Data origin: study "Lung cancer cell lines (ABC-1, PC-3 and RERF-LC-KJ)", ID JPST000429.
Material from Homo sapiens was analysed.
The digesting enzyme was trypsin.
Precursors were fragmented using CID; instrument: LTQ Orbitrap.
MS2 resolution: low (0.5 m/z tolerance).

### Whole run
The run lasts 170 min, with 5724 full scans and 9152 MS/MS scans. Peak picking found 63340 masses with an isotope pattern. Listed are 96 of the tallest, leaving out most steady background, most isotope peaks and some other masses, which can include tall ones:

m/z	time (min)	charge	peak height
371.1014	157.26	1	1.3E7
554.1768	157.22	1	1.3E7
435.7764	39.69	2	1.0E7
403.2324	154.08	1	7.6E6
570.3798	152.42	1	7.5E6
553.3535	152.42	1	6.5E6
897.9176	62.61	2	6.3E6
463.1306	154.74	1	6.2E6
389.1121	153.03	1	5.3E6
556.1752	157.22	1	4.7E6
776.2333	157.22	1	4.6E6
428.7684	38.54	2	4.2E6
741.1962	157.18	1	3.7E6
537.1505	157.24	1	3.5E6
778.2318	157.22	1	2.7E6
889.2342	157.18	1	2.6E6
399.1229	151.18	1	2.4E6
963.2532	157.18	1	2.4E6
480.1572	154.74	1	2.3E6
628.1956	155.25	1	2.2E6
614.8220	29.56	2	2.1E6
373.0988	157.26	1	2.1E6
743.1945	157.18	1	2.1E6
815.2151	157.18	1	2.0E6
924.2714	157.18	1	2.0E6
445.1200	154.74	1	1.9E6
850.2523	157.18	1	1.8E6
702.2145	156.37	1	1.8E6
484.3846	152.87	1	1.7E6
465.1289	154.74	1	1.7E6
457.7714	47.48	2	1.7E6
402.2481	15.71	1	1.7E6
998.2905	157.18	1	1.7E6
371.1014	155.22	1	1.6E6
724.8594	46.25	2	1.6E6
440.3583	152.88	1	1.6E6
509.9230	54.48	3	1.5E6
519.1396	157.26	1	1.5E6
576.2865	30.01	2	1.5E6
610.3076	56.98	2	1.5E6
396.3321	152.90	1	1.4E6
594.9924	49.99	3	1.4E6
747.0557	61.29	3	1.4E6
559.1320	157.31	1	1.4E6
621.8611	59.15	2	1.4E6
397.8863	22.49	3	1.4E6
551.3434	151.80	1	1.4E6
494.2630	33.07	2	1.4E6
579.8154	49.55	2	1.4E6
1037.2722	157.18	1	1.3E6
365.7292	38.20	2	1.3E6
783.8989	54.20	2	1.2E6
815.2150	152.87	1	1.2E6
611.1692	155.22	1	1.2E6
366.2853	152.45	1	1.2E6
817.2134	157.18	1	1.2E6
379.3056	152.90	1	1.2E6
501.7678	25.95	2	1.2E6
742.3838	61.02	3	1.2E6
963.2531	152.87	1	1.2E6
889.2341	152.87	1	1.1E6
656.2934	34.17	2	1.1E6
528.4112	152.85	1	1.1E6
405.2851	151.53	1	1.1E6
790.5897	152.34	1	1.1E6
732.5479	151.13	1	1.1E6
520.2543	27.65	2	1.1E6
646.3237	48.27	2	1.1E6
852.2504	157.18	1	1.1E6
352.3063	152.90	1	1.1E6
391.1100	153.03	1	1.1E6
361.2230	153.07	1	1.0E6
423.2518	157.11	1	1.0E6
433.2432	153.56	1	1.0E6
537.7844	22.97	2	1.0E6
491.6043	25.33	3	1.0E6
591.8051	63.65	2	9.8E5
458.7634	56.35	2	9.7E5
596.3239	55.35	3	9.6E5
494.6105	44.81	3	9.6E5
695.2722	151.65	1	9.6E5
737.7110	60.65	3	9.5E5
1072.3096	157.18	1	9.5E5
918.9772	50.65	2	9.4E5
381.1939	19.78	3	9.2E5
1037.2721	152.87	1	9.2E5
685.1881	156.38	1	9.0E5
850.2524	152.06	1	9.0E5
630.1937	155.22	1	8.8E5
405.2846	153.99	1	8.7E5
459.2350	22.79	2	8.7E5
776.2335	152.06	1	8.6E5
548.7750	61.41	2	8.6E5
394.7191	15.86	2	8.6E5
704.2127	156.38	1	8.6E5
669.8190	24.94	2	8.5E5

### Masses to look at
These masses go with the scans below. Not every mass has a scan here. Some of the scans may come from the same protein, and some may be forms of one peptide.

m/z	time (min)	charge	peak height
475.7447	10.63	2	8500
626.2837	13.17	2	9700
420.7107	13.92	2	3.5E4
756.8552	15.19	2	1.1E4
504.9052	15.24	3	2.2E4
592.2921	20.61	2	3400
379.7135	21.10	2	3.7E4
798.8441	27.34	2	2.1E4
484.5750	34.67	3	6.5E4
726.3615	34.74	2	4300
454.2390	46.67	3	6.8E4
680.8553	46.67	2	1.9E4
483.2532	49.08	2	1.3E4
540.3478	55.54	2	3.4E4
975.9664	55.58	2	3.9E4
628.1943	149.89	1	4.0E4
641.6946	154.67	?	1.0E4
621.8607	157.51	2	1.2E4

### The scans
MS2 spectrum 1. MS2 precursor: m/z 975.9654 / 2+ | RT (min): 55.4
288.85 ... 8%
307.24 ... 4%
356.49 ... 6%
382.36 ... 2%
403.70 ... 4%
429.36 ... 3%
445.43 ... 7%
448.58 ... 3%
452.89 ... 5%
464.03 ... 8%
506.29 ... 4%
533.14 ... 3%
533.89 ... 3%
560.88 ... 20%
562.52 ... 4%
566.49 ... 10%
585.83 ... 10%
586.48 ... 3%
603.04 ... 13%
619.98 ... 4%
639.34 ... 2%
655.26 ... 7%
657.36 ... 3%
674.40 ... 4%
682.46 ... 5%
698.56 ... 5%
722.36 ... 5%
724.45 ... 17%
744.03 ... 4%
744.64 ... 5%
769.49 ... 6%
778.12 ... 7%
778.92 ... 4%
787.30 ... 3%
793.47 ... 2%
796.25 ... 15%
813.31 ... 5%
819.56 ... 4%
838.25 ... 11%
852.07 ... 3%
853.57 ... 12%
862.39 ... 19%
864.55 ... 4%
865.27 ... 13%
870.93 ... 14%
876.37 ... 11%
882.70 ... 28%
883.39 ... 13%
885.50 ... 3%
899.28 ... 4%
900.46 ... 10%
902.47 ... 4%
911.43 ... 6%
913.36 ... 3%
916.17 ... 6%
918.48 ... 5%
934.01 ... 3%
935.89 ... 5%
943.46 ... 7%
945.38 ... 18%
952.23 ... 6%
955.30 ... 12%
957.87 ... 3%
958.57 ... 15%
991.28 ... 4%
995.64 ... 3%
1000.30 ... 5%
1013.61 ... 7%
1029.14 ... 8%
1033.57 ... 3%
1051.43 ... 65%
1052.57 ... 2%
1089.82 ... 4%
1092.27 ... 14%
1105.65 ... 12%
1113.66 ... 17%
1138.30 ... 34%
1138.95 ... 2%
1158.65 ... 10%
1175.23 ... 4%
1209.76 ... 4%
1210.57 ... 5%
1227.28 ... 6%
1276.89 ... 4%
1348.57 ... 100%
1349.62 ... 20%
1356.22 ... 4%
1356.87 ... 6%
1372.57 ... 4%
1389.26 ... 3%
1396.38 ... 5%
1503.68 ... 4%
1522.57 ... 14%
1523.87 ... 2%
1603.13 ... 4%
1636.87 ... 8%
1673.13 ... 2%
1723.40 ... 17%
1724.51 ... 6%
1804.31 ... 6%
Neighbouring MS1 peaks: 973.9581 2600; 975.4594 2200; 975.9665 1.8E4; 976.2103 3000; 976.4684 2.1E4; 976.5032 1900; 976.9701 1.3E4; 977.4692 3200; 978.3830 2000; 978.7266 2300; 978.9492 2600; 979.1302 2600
Top candidate: VQSNC[+71.0371]PLSPTEYLGEDK
Probability correct: 90%
Protein: von Willebrand factor A domain-containing protein 5A (VWA5A, O00534)
Peak annotations: 724.45 y6+, 1051.43 y9+, 1138.30 y10+, 1348.57 y12+, 1522.57 y13+, 1723.40 y15+, 862.39 y15++, 603.04 b5+, 813.31 b7+, 900.46 b8+, 1503.68 b13+, 796.25 b7-NH3+, 883.39 b8-NH3+, 1372.57 b12-H2O+, 560.88 y10-H2O++ or y5+, 1052.57 y9+ iso1, 1349.62 y12+ iso1, 1724.51 y15+ iso1

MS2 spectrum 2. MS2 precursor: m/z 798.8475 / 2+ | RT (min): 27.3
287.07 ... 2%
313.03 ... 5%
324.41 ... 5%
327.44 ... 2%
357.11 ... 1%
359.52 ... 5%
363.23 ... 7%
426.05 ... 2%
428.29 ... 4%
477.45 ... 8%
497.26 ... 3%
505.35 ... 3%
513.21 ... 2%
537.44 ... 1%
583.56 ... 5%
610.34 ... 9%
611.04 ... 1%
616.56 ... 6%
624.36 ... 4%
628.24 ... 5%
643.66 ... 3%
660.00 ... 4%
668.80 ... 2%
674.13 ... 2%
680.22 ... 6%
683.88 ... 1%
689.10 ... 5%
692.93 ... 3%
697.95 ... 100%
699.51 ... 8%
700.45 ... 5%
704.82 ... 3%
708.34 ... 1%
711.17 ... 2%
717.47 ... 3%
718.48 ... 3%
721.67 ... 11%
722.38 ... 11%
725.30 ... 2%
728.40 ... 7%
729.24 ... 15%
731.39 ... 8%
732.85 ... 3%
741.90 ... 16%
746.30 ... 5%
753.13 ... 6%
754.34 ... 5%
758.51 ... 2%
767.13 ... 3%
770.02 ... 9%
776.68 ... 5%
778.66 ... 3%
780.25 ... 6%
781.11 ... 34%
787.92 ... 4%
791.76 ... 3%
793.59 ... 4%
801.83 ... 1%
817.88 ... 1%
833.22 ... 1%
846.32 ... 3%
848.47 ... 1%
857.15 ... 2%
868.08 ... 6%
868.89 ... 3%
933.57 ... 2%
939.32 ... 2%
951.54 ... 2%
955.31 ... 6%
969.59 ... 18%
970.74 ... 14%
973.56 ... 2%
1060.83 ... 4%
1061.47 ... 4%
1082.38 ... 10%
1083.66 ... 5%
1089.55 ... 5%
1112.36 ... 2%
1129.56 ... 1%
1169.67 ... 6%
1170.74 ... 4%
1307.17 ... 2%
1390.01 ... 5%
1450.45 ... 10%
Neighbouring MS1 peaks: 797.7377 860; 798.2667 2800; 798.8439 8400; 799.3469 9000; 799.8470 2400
Top candidate: DSPQSLTDESC[+71.0371]SEK
Probability correct: 90%
Protein: Melanophilin (MLPH, Q9BV36)
Peak annotations: 363.23 y3+, 624.36 y5+, 753.13 y6+, 969.59 y8+, 1082.38 y9+, 697.95 y12++, 428.29 b4+, 628.24 b6+, 729.24 b7+, 1450.45 b13+, 497.26 b5-H2O+, 610.34 b6-H2O+, 711.17 b7-H2O+, 955.31 b9-H2O+, 970.74 y8+ iso1

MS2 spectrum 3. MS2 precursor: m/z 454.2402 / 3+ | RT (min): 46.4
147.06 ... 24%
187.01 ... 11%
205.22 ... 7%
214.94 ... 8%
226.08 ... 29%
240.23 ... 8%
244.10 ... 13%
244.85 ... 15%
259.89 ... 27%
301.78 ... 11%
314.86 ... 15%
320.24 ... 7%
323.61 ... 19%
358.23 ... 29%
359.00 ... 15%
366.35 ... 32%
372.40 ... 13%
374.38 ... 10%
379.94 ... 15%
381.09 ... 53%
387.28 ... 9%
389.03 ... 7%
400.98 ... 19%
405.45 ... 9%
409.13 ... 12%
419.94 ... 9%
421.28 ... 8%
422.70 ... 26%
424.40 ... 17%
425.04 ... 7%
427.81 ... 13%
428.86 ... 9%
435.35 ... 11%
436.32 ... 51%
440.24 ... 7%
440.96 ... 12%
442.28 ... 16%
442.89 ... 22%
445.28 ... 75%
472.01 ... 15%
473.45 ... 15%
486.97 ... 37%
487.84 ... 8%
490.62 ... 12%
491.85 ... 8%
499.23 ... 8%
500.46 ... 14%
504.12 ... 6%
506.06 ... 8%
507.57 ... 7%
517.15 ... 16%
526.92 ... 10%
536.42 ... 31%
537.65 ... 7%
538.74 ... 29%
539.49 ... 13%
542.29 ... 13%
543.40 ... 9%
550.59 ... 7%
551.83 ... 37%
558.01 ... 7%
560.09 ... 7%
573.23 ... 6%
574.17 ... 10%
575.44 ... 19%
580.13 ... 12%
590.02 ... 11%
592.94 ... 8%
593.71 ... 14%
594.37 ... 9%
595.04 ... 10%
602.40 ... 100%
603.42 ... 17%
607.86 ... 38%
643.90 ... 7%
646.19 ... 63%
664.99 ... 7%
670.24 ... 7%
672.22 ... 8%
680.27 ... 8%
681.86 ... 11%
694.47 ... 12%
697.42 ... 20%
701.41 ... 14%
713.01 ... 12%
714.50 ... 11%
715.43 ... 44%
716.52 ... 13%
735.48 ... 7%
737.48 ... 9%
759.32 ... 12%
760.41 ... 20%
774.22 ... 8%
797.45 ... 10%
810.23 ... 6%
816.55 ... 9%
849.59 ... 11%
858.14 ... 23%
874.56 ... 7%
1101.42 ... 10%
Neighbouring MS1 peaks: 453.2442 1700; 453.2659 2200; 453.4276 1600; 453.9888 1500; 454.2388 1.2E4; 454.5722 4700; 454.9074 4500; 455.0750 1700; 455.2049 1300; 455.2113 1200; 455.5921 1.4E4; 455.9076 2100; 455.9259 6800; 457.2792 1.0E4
Top candidate: SDKGEELDNLIK
Probability correct: 99%
Protein: Sciellin (SCEL, O95171)
Peak annotations: 147.06 y1+, 602.40 y5+, 301.78 y5++, 715.43 y6+, 358.23 y6++, 422.70 y7++, 580.13 y10++, 517.15 b5+, 646.19 b6+, 323.61 b6++, 759.32 b7+, 1101.42 b10+, 607.86 b11++, 499.23 b5-H2O+, 486.97 y8++ or y4+, 603.42 y5+ iso1, 716.52 y6+ iso1

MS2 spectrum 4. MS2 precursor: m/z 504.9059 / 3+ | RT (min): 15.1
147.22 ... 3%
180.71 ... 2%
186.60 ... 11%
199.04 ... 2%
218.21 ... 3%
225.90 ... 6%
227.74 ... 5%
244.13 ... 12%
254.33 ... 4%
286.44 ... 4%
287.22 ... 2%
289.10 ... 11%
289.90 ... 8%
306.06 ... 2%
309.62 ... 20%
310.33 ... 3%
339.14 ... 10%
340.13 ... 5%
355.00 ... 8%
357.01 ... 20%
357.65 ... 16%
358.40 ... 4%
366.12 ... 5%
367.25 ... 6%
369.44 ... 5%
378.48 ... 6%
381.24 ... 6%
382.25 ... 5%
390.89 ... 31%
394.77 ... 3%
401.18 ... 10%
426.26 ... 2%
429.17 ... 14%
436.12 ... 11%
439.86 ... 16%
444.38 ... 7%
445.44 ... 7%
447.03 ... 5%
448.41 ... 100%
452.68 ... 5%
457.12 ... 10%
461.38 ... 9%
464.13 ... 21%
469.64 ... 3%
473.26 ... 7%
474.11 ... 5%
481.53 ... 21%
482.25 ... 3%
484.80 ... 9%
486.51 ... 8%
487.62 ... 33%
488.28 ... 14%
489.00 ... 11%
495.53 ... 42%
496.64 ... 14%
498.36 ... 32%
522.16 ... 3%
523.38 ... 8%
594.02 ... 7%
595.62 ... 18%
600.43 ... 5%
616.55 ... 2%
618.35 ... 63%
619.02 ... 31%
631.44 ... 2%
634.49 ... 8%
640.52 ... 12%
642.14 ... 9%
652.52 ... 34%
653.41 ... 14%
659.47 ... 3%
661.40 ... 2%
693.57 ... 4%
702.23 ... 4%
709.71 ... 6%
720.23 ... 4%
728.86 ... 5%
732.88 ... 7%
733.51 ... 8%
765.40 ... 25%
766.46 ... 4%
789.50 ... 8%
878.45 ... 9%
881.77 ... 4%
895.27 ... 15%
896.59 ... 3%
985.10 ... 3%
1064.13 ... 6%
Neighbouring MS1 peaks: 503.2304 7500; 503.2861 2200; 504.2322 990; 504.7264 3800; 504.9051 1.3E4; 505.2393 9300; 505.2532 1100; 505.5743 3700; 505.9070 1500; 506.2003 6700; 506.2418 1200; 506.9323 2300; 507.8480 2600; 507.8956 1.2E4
Top candidate: RPEDPNADPSSEAK
Probability correct: 99%
Protein: Melanophilin (MLPH, Q9BV36)
Peak annotations: 147.22 y1+, 218.21 y2+, 618.35 y6+, 733.51 y7+, 367.25 y7++, 254.33 b2+, 498.36 b4+, 390.89 b7++, 895.27 b8+, 448.41 b8++, 600.43 y6-H2O+

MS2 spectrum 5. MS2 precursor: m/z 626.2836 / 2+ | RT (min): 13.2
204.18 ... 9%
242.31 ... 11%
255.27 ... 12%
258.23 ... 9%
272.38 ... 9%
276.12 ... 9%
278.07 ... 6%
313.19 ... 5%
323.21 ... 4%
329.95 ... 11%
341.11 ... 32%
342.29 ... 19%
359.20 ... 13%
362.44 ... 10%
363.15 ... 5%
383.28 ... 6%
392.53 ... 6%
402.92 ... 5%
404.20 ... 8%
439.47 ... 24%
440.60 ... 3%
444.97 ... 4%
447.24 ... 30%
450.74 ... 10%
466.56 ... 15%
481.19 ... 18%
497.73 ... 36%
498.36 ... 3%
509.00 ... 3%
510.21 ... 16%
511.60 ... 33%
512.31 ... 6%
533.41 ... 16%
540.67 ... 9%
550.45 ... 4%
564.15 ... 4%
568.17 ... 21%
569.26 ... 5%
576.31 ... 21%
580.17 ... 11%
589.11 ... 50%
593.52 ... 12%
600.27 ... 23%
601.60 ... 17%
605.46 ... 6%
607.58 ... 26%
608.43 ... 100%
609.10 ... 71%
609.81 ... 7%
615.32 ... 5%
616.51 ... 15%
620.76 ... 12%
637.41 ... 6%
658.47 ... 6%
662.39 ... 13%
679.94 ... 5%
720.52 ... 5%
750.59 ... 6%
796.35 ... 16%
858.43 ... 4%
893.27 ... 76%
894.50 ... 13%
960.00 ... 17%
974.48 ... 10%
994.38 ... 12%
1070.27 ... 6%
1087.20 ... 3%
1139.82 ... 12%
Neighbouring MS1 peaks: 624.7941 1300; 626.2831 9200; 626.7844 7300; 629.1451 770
Top candidate: EQTPSEAM(ox)SQK
Probability correct: 99%
Protein: Specifically androgen-regulated gene protein (SARG, Q9BW04)
Peak annotations: 362.44 y3+, 580.17 y5+, 796.35 y7+, 893.27 y8+, 447.24 y8++, 994.38 y9+, 497.73 y9++, 359.20 b3+, 341.11 b3-H2O+, 258.23 b2+ or y2-NH3+

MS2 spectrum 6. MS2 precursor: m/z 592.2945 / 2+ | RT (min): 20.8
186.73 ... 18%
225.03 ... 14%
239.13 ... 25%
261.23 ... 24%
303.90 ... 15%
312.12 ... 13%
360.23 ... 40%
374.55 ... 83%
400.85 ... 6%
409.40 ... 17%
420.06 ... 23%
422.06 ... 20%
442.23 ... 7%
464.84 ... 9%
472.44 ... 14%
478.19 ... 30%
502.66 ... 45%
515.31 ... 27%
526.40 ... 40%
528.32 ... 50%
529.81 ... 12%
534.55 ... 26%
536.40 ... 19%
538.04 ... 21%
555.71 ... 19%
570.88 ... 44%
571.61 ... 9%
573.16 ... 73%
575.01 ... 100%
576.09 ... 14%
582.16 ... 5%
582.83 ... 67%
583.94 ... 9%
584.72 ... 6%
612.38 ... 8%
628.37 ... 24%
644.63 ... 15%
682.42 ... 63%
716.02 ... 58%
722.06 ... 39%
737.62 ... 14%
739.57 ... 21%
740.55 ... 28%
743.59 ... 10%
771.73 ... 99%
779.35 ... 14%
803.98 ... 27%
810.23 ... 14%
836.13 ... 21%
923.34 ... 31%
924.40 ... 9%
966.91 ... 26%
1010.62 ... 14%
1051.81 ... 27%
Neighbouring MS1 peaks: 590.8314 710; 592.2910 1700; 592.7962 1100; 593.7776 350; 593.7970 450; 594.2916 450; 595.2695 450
Top candidate: HTTEAAAGALQN
Probability correct: 99%
Protein: Plakophilin-3 (PKP3, Q9Y446)
Peak annotations: 261.23 y2+, 374.55 y3+, 573.16 y6+, 644.63 y7+, 239.13 b2+, 682.42 b7+, 739.57 b8+, 923.34 b10+, 1051.81 b11+, 526.40 b11++, 312.12 a3+, 582.83 precursor-H2O++, 924.40 b10+ iso1

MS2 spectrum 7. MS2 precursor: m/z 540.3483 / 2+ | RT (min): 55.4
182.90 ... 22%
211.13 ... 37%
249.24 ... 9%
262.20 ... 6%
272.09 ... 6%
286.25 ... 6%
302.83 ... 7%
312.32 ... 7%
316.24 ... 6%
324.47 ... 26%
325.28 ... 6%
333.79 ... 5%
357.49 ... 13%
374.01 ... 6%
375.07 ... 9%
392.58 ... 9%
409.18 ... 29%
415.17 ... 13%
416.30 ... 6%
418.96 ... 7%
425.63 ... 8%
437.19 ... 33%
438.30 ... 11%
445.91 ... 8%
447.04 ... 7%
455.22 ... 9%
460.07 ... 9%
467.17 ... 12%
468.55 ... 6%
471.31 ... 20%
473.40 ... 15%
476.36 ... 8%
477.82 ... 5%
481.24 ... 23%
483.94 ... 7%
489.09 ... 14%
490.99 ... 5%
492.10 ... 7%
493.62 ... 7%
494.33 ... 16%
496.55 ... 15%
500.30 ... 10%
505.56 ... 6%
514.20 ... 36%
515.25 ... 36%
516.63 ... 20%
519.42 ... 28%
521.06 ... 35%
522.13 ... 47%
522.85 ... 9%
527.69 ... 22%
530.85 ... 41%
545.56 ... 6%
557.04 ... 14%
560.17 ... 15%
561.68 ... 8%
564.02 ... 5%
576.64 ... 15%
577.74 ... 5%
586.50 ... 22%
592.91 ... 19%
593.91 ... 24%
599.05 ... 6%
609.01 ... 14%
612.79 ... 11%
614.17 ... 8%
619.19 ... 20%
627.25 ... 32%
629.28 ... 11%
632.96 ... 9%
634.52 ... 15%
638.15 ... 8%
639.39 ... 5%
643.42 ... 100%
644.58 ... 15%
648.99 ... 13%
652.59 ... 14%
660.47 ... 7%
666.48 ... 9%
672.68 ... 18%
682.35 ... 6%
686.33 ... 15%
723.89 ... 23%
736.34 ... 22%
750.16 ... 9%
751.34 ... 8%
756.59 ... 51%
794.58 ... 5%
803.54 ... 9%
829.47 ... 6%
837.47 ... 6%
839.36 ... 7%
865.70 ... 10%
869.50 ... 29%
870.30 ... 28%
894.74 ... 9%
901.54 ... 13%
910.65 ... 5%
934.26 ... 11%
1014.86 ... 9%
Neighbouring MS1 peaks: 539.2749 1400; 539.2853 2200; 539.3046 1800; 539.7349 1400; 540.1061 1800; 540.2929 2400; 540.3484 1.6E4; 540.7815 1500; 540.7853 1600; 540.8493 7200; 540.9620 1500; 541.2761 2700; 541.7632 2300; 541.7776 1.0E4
Top candidate: PILLGASAPLK
Probability correct: 99%
Protein: von Willebrand factor A domain-containing protein 5A (VWA5A, O00534)
Peak annotations: 515.25 y5+, 586.50 y6+, 643.42 y7+, 756.59 y8+, 869.50 y9+, 492.10 y10++, 211.13 b2+, 437.19 b4+, 494.33 b5+, 652.59 b7+, 476.36 b5-H2O+, 634.52 b7-H2O+, 530.85 precursor-H2O++, 438.30 b4+ iso1, 644.58 y7+ iso1

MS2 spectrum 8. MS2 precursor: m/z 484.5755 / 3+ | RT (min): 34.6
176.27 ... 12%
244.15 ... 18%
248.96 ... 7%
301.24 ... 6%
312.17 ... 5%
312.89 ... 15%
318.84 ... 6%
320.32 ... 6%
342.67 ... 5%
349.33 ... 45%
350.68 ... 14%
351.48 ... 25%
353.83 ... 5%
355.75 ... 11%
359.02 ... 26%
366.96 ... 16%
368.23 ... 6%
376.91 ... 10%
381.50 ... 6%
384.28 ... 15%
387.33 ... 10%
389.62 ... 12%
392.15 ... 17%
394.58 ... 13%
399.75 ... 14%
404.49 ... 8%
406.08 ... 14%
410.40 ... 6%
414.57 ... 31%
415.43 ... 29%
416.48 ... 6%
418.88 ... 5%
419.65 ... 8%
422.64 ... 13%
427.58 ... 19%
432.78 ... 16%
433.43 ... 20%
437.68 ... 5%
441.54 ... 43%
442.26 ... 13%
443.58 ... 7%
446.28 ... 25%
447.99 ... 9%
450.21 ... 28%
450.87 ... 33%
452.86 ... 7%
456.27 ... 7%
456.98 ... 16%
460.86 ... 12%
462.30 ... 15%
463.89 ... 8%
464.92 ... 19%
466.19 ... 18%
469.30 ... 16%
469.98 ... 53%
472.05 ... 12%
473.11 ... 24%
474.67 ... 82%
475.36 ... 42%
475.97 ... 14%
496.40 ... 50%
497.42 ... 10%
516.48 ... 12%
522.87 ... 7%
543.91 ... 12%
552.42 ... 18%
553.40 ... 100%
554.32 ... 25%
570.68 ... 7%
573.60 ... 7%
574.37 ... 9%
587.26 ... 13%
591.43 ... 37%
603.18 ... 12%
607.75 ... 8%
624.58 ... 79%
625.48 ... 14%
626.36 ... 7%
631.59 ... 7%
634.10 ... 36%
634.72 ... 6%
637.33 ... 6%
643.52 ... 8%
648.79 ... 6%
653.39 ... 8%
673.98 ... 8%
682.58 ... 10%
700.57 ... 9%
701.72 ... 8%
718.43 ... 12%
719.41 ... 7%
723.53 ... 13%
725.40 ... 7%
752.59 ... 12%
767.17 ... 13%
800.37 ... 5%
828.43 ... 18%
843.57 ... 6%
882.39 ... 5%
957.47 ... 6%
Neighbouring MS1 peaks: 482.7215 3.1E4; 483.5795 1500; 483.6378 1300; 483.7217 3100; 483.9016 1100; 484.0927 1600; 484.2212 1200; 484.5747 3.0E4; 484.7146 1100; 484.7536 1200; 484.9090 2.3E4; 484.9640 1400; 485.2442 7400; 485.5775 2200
Top candidate: GQYHTLQAGFSSR
Probability correct: 99%
Protein: Plakophilin-3 (PKP3, Q9Y446)
Peak annotations: 349.33 y3+, 496.40 y4+, 553.40 y5+, 624.58 y6+, 312.89 y6++, 376.91 y7++, 433.43 y8++, 634.10 y11++, 828.43 b7+, 414.57 b7++, 469.30 b4-NH3+, 441.54 b8-H2O++, 469.98 b9-H2O++, 552.42 y10++ or b10++, 497.42 y4+ iso1, 554.32 y5+ iso1, 625.48 y6+ iso1

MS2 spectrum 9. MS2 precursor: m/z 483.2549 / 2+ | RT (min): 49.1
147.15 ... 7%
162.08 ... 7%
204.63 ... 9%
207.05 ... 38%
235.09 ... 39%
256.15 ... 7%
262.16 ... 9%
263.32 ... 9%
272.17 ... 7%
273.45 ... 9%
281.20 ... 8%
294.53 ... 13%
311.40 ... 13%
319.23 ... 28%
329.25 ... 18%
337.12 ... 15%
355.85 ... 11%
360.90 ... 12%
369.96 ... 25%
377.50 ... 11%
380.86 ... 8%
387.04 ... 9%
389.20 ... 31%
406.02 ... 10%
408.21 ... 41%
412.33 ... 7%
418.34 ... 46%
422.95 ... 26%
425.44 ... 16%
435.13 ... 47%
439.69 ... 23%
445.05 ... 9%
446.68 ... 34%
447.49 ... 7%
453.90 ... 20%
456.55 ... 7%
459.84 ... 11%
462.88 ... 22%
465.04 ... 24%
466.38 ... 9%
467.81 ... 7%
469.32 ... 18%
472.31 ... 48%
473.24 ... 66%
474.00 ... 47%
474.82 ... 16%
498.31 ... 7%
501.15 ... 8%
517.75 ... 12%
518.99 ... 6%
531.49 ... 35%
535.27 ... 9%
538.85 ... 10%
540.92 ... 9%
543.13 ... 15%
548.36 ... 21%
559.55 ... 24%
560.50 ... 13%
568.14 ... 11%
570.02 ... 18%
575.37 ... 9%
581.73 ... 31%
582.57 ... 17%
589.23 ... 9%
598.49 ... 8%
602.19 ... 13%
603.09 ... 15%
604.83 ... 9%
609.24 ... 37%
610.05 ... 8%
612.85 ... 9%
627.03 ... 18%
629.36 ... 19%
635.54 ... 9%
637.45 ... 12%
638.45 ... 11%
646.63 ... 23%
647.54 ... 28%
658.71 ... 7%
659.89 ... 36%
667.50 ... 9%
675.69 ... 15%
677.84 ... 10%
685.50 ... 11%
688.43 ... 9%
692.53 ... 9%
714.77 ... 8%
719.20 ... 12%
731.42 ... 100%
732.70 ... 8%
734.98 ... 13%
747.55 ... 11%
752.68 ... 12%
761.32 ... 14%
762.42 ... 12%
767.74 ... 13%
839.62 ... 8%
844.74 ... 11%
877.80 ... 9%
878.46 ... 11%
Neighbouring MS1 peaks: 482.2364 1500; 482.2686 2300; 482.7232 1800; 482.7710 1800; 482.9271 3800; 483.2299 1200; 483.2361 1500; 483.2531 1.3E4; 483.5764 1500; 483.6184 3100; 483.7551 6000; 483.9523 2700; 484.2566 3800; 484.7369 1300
Top candidate: SFEALVDGK
Probability correct: 99%
Protein: von Willebrand factor A domain-containing protein 5A (VWA5A, O00534)
Peak annotations: 147.15 y1+, 319.23 y3+, 418.34 y4+, 531.49 y5+, 731.42 y7+, 878.46 y8+, 235.09 b2+, 435.13 b4+, 548.36 b5+, 647.54 b6+, 629.36 b6-H2O+, 207.05 a2+

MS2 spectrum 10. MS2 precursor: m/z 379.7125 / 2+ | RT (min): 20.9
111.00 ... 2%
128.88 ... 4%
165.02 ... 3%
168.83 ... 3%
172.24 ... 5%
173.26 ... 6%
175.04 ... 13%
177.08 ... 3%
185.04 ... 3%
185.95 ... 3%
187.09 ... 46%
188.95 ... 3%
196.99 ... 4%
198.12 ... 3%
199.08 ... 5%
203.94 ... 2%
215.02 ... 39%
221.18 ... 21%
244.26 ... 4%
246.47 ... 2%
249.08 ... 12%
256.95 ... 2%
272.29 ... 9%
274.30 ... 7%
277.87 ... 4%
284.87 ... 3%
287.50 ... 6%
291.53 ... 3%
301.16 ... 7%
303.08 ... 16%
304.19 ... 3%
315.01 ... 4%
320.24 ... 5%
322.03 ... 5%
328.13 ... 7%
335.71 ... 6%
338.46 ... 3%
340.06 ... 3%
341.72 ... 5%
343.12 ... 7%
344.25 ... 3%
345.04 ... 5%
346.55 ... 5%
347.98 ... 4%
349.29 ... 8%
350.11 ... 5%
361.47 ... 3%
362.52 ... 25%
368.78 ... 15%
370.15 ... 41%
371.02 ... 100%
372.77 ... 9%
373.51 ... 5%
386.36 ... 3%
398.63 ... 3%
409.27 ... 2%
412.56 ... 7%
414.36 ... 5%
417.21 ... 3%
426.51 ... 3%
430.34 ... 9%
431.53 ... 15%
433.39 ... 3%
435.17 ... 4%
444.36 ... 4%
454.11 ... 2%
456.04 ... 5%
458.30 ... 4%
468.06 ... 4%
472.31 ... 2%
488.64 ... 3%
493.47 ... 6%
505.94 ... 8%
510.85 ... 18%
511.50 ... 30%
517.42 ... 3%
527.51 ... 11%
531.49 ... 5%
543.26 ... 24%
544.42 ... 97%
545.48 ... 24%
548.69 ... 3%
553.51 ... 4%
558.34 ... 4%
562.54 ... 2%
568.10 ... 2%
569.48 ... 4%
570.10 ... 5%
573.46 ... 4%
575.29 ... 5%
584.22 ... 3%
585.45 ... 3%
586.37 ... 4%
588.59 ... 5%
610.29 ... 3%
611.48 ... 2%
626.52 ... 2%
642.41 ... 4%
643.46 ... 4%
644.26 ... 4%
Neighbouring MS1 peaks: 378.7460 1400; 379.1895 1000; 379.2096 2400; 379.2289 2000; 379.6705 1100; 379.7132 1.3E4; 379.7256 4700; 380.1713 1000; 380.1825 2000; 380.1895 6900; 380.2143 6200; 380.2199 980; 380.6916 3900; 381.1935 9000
Top candidate: ITGPSQR
Probability correct: 75%
Protein: Killer cell immunoglobulin-like receptor 2DL4 (KIR2DL4, Q99706), if the peptide is right
Peak annotations: 175.04 y1+, 303.08 y2+, 544.42 y5+, 215.02 b2+, 584.22 b6+, 187.09 a2+, 371.02 precursor-H2O++, 545.48 y5+ iso1

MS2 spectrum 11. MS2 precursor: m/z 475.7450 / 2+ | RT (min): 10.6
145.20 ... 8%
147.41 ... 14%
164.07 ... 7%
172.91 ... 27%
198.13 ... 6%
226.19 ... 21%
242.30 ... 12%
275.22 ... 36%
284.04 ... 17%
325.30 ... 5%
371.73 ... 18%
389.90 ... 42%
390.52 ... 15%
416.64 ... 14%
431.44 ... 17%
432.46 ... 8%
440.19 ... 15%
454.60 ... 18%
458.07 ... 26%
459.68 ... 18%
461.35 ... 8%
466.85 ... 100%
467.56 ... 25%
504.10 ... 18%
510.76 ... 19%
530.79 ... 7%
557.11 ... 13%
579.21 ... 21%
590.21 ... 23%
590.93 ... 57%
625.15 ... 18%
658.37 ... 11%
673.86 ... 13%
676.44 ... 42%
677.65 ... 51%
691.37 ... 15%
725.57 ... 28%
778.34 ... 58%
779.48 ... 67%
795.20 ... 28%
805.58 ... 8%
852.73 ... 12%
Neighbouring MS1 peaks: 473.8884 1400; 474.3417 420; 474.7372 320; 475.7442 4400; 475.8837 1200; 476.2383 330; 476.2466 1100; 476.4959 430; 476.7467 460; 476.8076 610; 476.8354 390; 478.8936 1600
Top candidate: TASTEADKK
Probability correct: 99%
Protein: Thimet oligopeptidase (THOP1, P52888)
Peak annotations: 275.22 y2+, 461.35 y4+, 590.21 y5+, 691.37 y6+, 778.34 y7+, 172.91 b2+, 676.44 b7+, 145.20 a2+, 389.90 y7++ or y3+, 466.85 precursor-H2O++

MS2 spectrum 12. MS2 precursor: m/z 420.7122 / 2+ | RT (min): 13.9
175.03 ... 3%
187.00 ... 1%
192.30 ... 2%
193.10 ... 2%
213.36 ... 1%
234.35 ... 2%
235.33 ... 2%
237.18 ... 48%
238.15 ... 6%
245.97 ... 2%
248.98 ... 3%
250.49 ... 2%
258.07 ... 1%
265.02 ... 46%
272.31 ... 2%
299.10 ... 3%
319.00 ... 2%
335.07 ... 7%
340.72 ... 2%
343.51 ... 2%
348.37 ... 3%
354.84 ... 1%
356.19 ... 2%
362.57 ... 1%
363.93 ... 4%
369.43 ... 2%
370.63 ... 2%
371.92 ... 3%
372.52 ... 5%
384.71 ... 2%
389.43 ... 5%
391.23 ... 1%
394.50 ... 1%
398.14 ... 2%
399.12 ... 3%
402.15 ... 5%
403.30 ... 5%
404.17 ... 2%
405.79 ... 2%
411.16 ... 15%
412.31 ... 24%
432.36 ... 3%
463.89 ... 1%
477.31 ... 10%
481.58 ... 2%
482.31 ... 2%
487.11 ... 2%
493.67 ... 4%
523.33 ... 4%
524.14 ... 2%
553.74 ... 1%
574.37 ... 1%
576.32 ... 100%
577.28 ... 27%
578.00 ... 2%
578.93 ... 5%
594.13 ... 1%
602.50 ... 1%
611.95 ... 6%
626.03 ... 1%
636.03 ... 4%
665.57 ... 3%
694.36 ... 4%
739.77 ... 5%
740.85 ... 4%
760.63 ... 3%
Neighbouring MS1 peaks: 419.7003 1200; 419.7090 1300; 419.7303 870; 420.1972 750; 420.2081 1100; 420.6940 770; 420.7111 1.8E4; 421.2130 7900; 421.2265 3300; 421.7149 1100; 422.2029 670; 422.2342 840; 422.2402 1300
Top candidate: TYVENSK
Probability correct: 98%
Protein: Sciellin (SCEL, O95171)
Peak annotations: 348.37 y3+, 477.31 y4+, 576.32 y5+, 265.02 b2+, 694.36 b6+, 237.18 a2+, 577.28 y5+ iso1

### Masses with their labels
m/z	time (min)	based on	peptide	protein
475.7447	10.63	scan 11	TASTEADKK	THOP1
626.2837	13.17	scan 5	EQTPSEAM(ox)SQK	SARG
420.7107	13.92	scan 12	TYVENSK	SCEL
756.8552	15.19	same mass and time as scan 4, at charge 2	RPEDPNADPSSEAK	MLPH
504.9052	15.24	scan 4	RPEDPNADPSSEAK	MLPH
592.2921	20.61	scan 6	HTTEAAAGALQN	PKP3
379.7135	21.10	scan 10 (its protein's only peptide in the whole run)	ITGPSQR (uncertain)	KIR2DL4, if the peptide is right (rests on one peptide)
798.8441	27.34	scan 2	DSPQSLTDESC[+71.0371]SEK	MLPH
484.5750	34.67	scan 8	GQYHTLQAGFSSR	PKP3
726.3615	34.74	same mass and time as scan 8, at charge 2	GQYHTLQAGFSSR	PKP3
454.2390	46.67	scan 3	SDKGEELDNLIK	SCEL
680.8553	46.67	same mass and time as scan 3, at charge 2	SDKGEELDNLIK	SCEL
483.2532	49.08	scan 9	SFEALVDGK	VWA5A
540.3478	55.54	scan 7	PILLGASAPLK	VWA5A
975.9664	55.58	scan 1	VQSNC[+71.0371]PLSPTEYLGEDK	VWA5A
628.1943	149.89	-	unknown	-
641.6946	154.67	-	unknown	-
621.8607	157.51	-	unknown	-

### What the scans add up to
- Scans 1, 7 and 9: 3 peptides of von Willebrand factor A domain-containing protein 5A (VWA5A, O00534). These scans cover residues 63-71, 195-211 and 611-621 of its 786 residues.
- Scans 2 and 4: 2 peptides of Melanophilin (MLPH, Q9BV36). These scans cover residues 222-235 and 526-539 of its 600 residues.
- Scans 3 and 12: 2 peptides of Sciellin (SCEL, O95171). These scans cover residues 248-259 and 583-589 of its 688 residues.
- Scans 6 and 8: 2 peptides of Plakophilin-3 (PKP3, Q9Y446). These scans cover residues 82-94 and 623-634 of its 797 residues.